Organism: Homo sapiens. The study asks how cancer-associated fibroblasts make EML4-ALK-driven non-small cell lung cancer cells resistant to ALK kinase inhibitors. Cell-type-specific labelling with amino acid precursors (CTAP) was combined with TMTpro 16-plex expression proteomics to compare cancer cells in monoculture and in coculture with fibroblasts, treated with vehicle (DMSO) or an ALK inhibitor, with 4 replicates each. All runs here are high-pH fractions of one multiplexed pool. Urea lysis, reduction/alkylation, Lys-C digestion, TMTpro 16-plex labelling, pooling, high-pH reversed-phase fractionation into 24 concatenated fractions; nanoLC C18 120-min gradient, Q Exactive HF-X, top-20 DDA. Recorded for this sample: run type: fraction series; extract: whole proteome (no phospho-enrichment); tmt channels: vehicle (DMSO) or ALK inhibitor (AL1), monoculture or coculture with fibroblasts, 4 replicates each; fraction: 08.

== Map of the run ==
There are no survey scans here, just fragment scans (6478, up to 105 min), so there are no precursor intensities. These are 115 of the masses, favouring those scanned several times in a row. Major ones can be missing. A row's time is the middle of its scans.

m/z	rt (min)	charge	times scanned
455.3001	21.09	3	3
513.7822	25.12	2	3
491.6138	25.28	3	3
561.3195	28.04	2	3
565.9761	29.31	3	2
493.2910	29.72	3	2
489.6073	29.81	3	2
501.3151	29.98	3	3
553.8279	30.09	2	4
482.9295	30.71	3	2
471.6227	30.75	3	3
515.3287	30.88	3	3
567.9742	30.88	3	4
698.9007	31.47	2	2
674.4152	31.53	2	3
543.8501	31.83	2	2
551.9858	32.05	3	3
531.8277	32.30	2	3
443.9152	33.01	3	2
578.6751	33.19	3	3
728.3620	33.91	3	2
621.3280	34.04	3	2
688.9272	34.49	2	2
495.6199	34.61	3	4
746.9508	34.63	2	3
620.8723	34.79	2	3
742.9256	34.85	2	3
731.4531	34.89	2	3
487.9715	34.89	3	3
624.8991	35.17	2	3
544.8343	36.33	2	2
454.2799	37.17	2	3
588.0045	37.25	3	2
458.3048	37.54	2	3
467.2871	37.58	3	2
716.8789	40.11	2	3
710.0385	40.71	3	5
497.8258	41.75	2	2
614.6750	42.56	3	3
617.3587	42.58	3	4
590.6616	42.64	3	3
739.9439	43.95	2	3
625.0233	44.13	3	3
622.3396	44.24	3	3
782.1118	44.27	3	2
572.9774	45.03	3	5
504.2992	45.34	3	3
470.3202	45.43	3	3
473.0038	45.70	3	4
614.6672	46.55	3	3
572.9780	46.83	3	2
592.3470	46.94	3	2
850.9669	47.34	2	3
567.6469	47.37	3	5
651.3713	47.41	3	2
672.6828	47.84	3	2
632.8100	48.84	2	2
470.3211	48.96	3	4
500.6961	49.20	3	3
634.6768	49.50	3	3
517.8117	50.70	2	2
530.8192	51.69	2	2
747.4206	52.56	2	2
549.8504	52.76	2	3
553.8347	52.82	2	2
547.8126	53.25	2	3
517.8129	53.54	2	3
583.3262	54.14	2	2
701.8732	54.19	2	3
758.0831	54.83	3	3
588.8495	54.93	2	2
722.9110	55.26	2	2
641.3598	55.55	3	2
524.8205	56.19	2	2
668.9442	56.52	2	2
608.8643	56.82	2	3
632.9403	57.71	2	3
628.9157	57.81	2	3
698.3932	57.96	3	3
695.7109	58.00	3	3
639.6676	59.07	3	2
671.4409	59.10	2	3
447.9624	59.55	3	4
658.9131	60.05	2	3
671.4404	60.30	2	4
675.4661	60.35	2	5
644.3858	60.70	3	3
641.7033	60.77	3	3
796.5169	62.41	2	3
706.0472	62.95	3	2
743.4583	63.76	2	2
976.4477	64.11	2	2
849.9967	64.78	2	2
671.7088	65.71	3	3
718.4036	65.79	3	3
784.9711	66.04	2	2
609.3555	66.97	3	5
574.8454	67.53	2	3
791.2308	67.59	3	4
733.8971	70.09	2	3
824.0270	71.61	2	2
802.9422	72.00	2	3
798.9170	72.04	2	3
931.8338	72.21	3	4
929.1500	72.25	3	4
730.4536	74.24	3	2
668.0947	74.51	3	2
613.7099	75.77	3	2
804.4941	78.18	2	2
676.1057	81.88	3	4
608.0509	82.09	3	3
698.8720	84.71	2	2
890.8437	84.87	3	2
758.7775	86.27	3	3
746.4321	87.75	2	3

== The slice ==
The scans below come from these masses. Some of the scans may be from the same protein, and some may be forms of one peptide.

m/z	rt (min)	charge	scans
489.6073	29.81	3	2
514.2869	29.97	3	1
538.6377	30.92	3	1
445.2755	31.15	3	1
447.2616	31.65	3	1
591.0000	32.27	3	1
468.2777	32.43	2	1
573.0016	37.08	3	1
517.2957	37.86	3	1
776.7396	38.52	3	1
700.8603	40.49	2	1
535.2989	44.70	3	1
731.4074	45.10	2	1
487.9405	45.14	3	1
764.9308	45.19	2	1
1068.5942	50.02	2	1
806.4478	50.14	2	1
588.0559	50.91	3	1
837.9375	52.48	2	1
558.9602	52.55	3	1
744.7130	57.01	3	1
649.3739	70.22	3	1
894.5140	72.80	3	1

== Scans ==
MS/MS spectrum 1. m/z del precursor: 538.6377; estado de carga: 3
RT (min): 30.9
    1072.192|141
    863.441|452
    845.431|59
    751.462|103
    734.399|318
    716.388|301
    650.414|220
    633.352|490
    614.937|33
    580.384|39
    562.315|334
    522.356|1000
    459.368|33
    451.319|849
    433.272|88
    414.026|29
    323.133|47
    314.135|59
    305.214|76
Interpreted peaks:
- y1, 451.319
- y2, 522.356
- y3, 650.414
- y4, 751.462
- b2, 433.272
- b3, 562.315
- b4, 633.352
- b5, 734.399
- b6, 863.441
- b5-H2O, 716.388
- b6-H2O, 845.431
- cleaved tag, 305.214
Top hit: (tmtpro)-GAEATETQAK(tmtpro), firm

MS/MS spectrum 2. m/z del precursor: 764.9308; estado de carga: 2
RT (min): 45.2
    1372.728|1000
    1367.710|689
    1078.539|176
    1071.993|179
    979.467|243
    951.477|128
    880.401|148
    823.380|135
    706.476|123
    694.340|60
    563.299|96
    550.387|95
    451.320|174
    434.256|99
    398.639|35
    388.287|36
Interpreted peaks:
- y1, 451.320
- y2, 550.387
- y4, 706.476
- b1, 434.256
- b2, 563.299
- b3, 694.340
- b4, 823.380
- b5, 880.401
- b6, 979.467
- b7, 1078.539
- a6, 951.477
Top hit: (tmtpro)-EEMEGVVK(tmtpro), firm

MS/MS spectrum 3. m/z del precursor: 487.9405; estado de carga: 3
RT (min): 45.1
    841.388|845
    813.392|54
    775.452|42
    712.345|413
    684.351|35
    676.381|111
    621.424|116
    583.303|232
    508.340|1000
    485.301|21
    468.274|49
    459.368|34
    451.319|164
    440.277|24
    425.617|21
Interpreted peaks:
- y1, 451.319
- y2, 508.340
- y3, 621.424
- b1, 468.274
- b2, 583.303
- b3, 712.345
- b4, 841.388
- a1, 440.277
- a3, 684.351
- a4, 813.392
Top hit: (tmtpro)-YDEELGK(tmtpro), firm

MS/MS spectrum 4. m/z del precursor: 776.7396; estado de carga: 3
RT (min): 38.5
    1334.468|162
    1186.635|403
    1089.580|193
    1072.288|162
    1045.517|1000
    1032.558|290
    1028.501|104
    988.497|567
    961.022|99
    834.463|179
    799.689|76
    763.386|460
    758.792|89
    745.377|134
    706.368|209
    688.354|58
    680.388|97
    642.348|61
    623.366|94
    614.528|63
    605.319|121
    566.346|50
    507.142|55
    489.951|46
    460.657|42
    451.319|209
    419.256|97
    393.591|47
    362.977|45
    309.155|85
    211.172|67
Interpreted peaks:
- y1, 451.319
- y2, 566.346
- y3, 623.366
- y4, 680.388
- y6, 834.463
- y8, 1032.558
- y9, 1089.580
- y10, 1186.635
- y11^2, 642.348
- b1, 419.256
- b3, 605.319
- b4, 706.368
- b5, 763.386
- b7, 988.497
- b8, 1045.517
- b4-H2O, 688.354
- b5-H2O, 745.377
- b8-NH3, 1028.501
- internal GPPG, 309.155
Top hit: (tmtpro)-NGETGPQGPPGPTGPGGDK(tmtpro), firm

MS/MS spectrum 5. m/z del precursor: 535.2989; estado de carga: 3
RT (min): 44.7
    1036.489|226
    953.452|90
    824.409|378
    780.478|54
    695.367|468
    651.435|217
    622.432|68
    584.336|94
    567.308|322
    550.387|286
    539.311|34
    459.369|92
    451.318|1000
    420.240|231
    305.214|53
Interpreted peaks:
- y1, 451.318
- y2, 550.387
- y3, 651.435
- y4, 780.478
- b1, 420.240
- b2, 567.308
- b3, 695.367
- b4, 824.409
- b5, 953.452
- b6-H2O, 1036.489
- a2, 539.311
- cleaved tag, 305.214
Top hit: (tmtpro)-DFQEETVK(tmtpro), firm

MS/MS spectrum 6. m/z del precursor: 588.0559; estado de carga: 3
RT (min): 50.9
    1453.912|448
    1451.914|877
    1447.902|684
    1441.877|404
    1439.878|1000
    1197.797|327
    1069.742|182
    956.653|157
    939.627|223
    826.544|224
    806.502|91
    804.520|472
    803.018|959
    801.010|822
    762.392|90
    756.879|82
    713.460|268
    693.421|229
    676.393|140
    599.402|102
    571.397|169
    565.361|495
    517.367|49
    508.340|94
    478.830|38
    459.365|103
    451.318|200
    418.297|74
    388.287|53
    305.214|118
Interpreted peaks:
- y1, 451.318
- y2, 508.340
- y3, 565.361
- y4, 693.421
- y5, 806.502
- b1, 418.297
- b2, 517.367
- b6, 956.653
- b6^2, 478.830
- b7, 1069.742
- b8, 1197.797
- b8^2, 599.402
- y4-NH3, 676.393
- b4-NH3, 713.460
- b5-NH3, 826.544
- b6-NH3, 939.627
- cleaved tag, 305.214
Top hit: (tmtpro)-IVRGIIIQGGK(tmtpro), firm

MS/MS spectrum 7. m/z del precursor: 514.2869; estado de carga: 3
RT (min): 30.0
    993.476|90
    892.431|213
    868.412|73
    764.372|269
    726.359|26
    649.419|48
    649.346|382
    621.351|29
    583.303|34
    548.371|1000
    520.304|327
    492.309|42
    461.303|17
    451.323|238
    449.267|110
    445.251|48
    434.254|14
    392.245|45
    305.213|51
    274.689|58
Interpreted peaks:
- y1, 451.323
- y2, 548.371
- y2^2, 274.689
- y3, 649.419
- b1, 392.245
- b2, 449.267
- b3, 520.304
- b4, 649.346
- b5, 764.372
- b6, 892.431
- b7, 993.476
- a3, 492.309
- a4, 621.351
- cleaved tag, 305.213
Top hit: (tmtpro)-SGAEDQTPK(tmtpro), firm

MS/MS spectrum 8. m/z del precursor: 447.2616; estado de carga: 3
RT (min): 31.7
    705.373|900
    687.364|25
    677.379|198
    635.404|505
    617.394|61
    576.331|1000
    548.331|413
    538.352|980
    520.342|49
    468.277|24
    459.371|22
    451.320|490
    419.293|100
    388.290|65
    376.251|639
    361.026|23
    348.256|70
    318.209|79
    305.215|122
Interpreted peaks:
- y1, 451.320
- y2, 538.352
- y3, 635.404
- y3^2, 318.209
- b1, 376.251
- b3, 576.331
- b4, 705.373
- y2-H2O, 520.342
- y3-H2O, 617.394
- b4-H2O, 687.364
- a1, 348.256
- a2, 419.293
- a3, 548.331
- a4, 677.379
- cleaved tag, 305.215
Top hit: (tmtpro)-AAEEPSK(tmtpro), firm

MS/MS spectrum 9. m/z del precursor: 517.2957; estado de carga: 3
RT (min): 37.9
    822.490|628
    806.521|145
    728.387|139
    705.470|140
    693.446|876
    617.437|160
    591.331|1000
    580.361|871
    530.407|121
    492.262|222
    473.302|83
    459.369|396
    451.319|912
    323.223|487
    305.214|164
Interpreted peaks:
- y1, 451.319
- y2, 580.361
- y3, 693.446
- y4, 822.490
- cleaved tag, 305.214
Top hit: (tmtpro)-ASQHELEK(tmtpro), good

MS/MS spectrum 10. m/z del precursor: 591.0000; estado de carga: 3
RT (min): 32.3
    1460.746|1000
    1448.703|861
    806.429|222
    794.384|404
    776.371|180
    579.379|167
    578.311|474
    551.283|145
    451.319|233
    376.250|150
Interpreted peaks:
- y1, 451.319
- y2, 579.379
- b1, 376.250
- b3, 578.311
- b5, 794.384
- b5-H2O, 776.371
Top hit: (tmtpro)-ASDSELERQK(tmtpro), firm

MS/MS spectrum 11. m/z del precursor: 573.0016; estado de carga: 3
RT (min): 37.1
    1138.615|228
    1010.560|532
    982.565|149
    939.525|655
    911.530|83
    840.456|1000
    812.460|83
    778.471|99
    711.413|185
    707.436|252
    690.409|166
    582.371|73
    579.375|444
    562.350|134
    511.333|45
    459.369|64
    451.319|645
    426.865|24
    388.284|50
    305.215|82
Interpreted peaks:
- y1, 451.319
- y2, 579.375
- y3, 707.436
- y4, 778.471
- b4, 511.333
- b5, 582.371
- b6, 711.413
- b7, 840.456
- b8, 939.525
- b9, 1010.560
- b10, 1138.615
- y2-NH3, 562.350
- y3-NH3, 690.409
- a7, 812.460
- a8, 911.530
- a9, 982.565
- cleaved tag, 305.215
Top hit: LRLQAEEVAQQK(tmtpro), firm

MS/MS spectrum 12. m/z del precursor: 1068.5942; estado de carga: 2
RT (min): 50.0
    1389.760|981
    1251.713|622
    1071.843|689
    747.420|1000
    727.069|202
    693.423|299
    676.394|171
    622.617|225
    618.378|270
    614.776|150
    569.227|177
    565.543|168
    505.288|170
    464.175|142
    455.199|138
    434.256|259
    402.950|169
Interpreted peaks:
- y3, 693.423
- y10, 1389.760
- b1, 434.256
- b2, 505.288
- b3, 618.378
- b4, 747.420
- y3-NH3, 676.394
Top hit: (tmtpro)-EALEPSGENVIQNK(tmtpro), good

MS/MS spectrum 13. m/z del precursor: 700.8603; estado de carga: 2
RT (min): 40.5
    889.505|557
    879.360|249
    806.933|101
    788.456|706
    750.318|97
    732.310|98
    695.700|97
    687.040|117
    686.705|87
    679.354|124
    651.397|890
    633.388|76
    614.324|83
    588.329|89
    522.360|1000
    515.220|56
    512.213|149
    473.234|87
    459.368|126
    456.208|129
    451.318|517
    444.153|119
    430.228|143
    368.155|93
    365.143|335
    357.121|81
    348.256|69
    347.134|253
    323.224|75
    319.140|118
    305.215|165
Interpreted peaks:
- y1, 451.318
- y2, 522.360
- y3, 651.397
- y4, 788.456
- y9^2, 614.324
- b7, 750.318
- b8, 879.360
- y3-H2O, 633.388
- b7-H2O, 732.310
- cleaved tag, 305.215
Top hit: (ac)-MDGPVAHEAK(tmtpro), tentative; (ac)-MDGPVAEHAK(tmtpro), speculative

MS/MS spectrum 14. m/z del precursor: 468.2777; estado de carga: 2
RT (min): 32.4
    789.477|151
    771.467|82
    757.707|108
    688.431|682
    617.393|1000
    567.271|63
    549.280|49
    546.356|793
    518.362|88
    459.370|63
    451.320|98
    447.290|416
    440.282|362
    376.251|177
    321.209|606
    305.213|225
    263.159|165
Interpreted peaks:
- b1, 376.251
- b2, 447.290
- b3, 546.356
- b4, 617.393
- b5, 688.431
- b6, 789.477
- b6-H2O, 771.467
- a3, 518.362
- cleaved tag, 305.213
Top hit: (tmtpro)-AAVAATQ, firm

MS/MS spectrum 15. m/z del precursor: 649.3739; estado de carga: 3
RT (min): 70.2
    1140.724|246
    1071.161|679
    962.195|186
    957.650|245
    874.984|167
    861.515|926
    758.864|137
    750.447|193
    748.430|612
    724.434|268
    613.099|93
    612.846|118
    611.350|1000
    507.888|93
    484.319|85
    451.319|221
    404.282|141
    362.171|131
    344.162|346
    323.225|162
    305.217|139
Interpreted peaks:
- y1, 451.319
- y2, 611.350
- y3, 724.434
- b1, 404.282
- b4, 748.430
- b5, 861.515
- internal PYT-H2O, 344.162
- internal PYT, 362.171
- cleaved tag, 305.217
Top hit: (tmtpro)-VWSALPYTIC(cam)K(tmtpro), firm

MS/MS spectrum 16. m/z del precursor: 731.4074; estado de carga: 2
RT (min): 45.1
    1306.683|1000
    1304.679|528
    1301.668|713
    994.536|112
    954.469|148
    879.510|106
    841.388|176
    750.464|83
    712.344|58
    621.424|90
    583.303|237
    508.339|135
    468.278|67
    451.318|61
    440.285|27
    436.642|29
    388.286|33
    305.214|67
Same neutral mass as scan 3, at another charge and at about the same time. The peaks in common include scan 3's b1, b2, b3, b4, y1, y2 and y3.
Interpreted peaks:
- y1, 451.318
- y2, 508.339
- y3, 621.424
- y4, 750.464
- y5, 879.510
- y6, 994.536
- b1, 468.278
- b2, 583.303
- b3, 712.344
- b4, 841.388
- b5, 954.469
- a1, 440.285
- cleaved tag, 305.214
Top hit: (tmtpro)-YDEELGK(tmtpro), firm

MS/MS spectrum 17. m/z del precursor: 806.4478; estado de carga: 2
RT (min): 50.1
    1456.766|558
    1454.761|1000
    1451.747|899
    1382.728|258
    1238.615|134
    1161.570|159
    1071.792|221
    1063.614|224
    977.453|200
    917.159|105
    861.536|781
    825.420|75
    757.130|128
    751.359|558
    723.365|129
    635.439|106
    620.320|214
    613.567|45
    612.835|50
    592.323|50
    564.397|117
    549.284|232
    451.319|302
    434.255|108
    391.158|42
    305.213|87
Interpreted peaks:
- y1, 451.319
- y2, 564.397
- y3, 635.439
- y5, 861.536
- y7, 1063.614
- b1, 434.255
- b2, 549.284
- b3, 620.320
- b4, 751.359
- b6, 977.453
- b8, 1161.570
- a3, 592.323
- a4, 723.365
- cleaved tag, 305.213
Top hit: (tmtpro)-EDAMPEALK(tmtpro), firm

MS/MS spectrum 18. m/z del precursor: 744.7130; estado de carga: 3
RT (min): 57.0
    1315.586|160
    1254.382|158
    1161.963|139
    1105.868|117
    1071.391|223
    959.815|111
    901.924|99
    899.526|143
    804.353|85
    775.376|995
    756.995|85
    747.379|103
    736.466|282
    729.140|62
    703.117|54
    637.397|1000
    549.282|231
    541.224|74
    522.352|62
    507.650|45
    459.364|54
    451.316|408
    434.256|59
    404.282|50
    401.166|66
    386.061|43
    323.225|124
Interpreted peaks:
- y1, 451.316
- y2, 637.397
- y3, 736.466
- y4, 899.526
- b1, 434.256
- b2, 549.282
- b4, 775.376
- b10-H2O, 1315.586
- a4, 747.379
- internal PSTD, 401.166
Top hit: (tmtpro)-EDPEPSTDGTYVWK(tmtpro), firm

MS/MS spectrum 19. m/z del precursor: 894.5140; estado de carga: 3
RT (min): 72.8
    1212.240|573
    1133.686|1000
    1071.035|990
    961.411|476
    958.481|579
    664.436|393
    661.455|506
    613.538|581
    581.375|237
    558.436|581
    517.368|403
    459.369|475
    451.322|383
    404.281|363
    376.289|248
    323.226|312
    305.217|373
Interpreted peaks:
- y1, 451.322
- y3, 661.455
- b1, 404.281
- b2, 517.368
- b3, 664.436
- b8, 1133.686
- a1, 376.289
- cleaved tag, 305.217
Top hit: (tmtpro)-VLFLLGADGGC(cam)ITRQDLPK(tmtpro), good

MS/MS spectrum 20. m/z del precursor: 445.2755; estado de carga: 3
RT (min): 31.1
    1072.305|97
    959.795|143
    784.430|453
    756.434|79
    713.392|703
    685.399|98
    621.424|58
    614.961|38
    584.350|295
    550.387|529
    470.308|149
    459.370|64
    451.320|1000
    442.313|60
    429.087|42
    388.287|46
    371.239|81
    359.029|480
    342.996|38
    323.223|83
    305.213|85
Interpreted peaks:
- y1, 451.320
- y2, 550.387
- y3, 621.424
- b3, 371.239
- b4, 470.308
- b5, 584.350
- b6, 713.392
- b7, 784.430
- a4, 442.313
- a6, 685.399
- a7, 756.434
- cleaved tag, 305.213
Top hit: RLTVNEAVK(tmtpro), firm

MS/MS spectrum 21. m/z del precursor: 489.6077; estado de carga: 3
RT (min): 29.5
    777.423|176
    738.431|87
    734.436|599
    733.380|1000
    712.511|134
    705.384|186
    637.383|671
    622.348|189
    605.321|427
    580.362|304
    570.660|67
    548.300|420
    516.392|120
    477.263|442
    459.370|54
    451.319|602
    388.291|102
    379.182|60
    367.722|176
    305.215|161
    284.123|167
Interpreted peaks:
- y1, 451.319
- y2, 580.362
- y3, 637.383
- y4, 734.436
- y4^2, 367.722
- b2, 477.263
- b3, 548.300
- b4, 605.321
- b5, 733.380
- a5, 705.384
- internal PGE, 284.123
- cleaved tag, 305.215
Top hit: (tmtpro)-GDAGQPGEK(tmtpro), firm

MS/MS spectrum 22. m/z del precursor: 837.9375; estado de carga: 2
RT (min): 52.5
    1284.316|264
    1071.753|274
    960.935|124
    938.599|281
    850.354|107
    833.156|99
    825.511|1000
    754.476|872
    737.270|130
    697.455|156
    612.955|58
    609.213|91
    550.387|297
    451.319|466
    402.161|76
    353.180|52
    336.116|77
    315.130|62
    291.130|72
Interpreted peaks:
- y1, 451.319
- y2, 550.387
- y3, 697.455
- y4, 754.476
- y5, 825.511
- y6, 938.599
- b3, 336.116
- b6, 609.213
- b7, 737.270
- b8, 850.354
- internal GEQ, 315.130
- internal SGEQ, 402.161
Top hit: YGDSGEQIAGFVK(tmtpro), firm

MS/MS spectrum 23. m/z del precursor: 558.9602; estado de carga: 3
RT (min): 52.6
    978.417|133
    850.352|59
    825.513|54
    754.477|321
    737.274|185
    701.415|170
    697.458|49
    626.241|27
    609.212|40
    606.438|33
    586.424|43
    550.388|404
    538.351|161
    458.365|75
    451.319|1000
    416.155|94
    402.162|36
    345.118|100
The same neutral mass as scan 22, in a different charge state and at about the same time. Recurring here: scan 22's b6, b7, b8, y1, y2, y3, y4 and y5.
Interpreted peaks:
- y1, 451.319
- y2, 550.388
- y3, 697.458
- y4, 754.477
- y5, 825.513
- b6, 609.212
- b7, 737.274
- b8, 850.352
- b10, 978.417
- internal SGEQ, 402.162
Top hit: YGDSGEQIAGFVK(tmtpro), firm

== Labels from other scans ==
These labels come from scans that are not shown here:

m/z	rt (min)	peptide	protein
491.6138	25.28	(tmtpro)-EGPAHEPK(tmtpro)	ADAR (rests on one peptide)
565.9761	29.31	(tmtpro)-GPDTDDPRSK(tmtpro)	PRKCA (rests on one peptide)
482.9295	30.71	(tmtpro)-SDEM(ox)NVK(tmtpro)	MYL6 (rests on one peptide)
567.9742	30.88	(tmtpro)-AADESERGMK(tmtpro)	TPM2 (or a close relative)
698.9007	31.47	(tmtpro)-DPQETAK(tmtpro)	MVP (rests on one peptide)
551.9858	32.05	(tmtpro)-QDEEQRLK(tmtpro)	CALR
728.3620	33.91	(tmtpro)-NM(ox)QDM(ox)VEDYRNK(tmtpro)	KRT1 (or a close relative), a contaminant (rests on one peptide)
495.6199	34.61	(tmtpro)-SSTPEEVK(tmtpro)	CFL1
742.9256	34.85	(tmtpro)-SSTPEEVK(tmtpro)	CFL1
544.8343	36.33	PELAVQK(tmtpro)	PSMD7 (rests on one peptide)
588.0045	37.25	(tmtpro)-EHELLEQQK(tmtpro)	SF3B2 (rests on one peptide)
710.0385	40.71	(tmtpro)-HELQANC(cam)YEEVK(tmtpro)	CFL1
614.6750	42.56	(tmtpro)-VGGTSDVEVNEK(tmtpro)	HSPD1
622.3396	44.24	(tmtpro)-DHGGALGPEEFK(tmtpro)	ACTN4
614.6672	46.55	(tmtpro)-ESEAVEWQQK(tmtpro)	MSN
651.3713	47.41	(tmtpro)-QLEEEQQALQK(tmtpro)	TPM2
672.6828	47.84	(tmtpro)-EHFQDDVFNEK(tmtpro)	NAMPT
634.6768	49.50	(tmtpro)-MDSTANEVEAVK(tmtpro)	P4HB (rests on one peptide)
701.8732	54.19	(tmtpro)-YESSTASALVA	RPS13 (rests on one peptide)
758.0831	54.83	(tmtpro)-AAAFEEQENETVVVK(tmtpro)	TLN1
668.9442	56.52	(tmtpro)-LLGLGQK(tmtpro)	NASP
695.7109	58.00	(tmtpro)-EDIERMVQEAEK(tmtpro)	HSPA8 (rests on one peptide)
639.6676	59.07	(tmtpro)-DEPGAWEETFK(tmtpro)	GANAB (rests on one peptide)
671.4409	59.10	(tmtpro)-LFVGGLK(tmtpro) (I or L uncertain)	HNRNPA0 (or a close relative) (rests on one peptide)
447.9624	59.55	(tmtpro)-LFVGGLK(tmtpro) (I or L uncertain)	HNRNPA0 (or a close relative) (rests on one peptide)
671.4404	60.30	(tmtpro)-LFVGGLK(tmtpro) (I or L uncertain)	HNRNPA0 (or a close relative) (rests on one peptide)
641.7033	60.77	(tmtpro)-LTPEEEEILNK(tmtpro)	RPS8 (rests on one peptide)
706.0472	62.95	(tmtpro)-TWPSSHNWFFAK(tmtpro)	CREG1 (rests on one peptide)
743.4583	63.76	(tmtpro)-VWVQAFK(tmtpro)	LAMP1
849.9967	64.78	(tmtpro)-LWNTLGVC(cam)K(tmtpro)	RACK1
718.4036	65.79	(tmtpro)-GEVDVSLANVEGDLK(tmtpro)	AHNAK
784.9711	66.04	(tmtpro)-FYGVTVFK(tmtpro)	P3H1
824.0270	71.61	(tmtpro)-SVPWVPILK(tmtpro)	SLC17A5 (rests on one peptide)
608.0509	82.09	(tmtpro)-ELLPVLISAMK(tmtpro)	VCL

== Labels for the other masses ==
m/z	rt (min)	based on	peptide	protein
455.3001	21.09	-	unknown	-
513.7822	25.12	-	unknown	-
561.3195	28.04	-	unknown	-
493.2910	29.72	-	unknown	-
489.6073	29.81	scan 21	(tmtpro)-GDAGQPGEK(tmtpro)	COL3A1
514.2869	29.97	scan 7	(tmtpro)-SGAEDQTPK(tmtpro)	TGOLN2
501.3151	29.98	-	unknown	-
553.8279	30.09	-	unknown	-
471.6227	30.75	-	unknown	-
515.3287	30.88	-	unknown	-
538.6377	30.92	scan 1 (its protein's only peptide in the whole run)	(tmtpro)-GAEATETQAK(tmtpro)	TGFBRAP1 (rests on one peptide)
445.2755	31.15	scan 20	RLTVNEAVK(tmtpro)	PLEC
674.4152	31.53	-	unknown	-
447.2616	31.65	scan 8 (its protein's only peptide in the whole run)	(tmtpro)-AAEEPSK(tmtpro)	MARCKS (rests on one peptide)
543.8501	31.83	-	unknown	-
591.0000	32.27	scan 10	(tmtpro)-ASDSELERQK(tmtpro)	PLEC
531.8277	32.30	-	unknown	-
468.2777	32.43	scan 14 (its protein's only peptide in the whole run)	(tmtpro)-AAVAATQ	SLC25A12 (rests on one peptide)
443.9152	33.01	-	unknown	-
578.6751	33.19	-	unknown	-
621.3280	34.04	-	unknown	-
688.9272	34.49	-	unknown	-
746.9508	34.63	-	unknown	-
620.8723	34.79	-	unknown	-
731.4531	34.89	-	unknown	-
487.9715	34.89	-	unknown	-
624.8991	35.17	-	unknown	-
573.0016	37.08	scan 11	LRLQAEEVAQQK(tmtpro)	PLEC
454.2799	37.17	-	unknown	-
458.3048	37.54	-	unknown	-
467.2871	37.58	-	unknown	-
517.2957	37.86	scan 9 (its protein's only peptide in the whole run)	(tmtpro)-ASQHELEK(tmtpro)	TEKT3 (rests on one peptide)
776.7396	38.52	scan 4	(tmtpro)-NGETGPQGPPGPTGPGGDK(tmtpro)	COL3A1
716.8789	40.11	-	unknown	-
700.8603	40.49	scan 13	(ac)-MDGPVAHEAK(tmtpro) (uncertain)	-
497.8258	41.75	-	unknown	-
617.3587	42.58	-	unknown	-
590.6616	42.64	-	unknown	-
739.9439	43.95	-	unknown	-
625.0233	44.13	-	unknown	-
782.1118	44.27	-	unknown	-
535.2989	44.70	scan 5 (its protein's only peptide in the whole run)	(tmtpro)-DFQEETVK(tmtpro)	LARP1 (rests on one peptide)
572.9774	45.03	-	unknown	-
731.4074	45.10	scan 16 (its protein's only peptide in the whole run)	(tmtpro)-YDEELGK(tmtpro)	SPATS2L (rests on one peptide)
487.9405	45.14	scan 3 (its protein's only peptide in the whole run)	(tmtpro)-YDEELGK(tmtpro)	SPATS2L (rests on one peptide)
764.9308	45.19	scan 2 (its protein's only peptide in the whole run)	(tmtpro)-EEMEGVVK(tmtpro)	TBK1 (rests on one peptide)
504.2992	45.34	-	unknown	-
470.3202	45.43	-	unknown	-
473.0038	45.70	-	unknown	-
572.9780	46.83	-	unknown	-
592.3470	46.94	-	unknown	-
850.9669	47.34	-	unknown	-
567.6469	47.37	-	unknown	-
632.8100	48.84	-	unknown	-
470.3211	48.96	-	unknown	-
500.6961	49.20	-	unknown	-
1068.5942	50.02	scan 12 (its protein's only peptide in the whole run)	(tmtpro)-EALEPSGENVIQNK(tmtpro)	ERLIN1 (rests on one peptide)
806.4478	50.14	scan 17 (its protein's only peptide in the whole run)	(tmtpro)-EDAMPEALK(tmtpro)	FARP1 (rests on one peptide)
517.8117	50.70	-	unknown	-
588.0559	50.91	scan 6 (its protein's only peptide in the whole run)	(tmtpro)-IVRGIIIQGGK(tmtpro)	NRP1 (rests on one peptide)
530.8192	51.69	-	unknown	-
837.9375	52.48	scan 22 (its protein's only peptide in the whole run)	YGDSGEQIAGFVK(tmtpro)	CTSA (rests on one peptide)
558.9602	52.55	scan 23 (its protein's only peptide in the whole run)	YGDSGEQIAGFVK(tmtpro)	CTSA (rests on one peptide)
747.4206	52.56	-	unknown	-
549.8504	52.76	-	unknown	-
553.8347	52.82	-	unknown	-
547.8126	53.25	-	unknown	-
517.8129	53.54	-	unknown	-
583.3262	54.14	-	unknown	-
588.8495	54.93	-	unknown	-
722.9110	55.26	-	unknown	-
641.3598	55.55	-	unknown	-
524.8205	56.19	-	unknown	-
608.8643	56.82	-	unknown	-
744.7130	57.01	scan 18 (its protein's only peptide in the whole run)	(tmtpro)-EDPEPSTDGTYVWK(tmtpro)	PCYOX1 (rests on one peptide)
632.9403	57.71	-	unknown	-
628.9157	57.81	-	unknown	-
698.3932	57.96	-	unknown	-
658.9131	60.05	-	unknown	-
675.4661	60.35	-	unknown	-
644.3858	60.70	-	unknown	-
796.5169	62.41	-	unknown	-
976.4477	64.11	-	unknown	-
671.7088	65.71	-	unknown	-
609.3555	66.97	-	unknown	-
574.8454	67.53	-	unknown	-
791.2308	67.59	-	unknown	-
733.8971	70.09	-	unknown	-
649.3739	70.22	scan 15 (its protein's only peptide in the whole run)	(tmtpro)-VWSALPYTIC(cam)K(tmtpro)	GPC6 (rests on one peptide)
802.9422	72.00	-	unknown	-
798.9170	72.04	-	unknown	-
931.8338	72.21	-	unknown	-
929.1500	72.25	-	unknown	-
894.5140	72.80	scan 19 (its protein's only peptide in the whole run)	(tmtpro)-VLFLLGADGGC(cam)ITRQDLPK(tmtpro)	NDUFS1 (rests on one peptide)
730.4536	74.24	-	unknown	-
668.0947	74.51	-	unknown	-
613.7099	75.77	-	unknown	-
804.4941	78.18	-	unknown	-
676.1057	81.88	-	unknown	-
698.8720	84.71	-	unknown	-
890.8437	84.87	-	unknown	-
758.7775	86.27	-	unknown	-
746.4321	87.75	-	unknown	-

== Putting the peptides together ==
- Scans 4 and 21: 2 peptides of Collagen alpha-1(III) chain (COL3A1, P02461). These scans cover residues 611-629 and 924-932 of its 1466 residues.
- Scans 10, 11 and 20: 3 peptides of Plectin (PLEC, Q15149). These scans cover residues 1781-1792, 2038-2047 and 2884-2892 of its 4684 residues.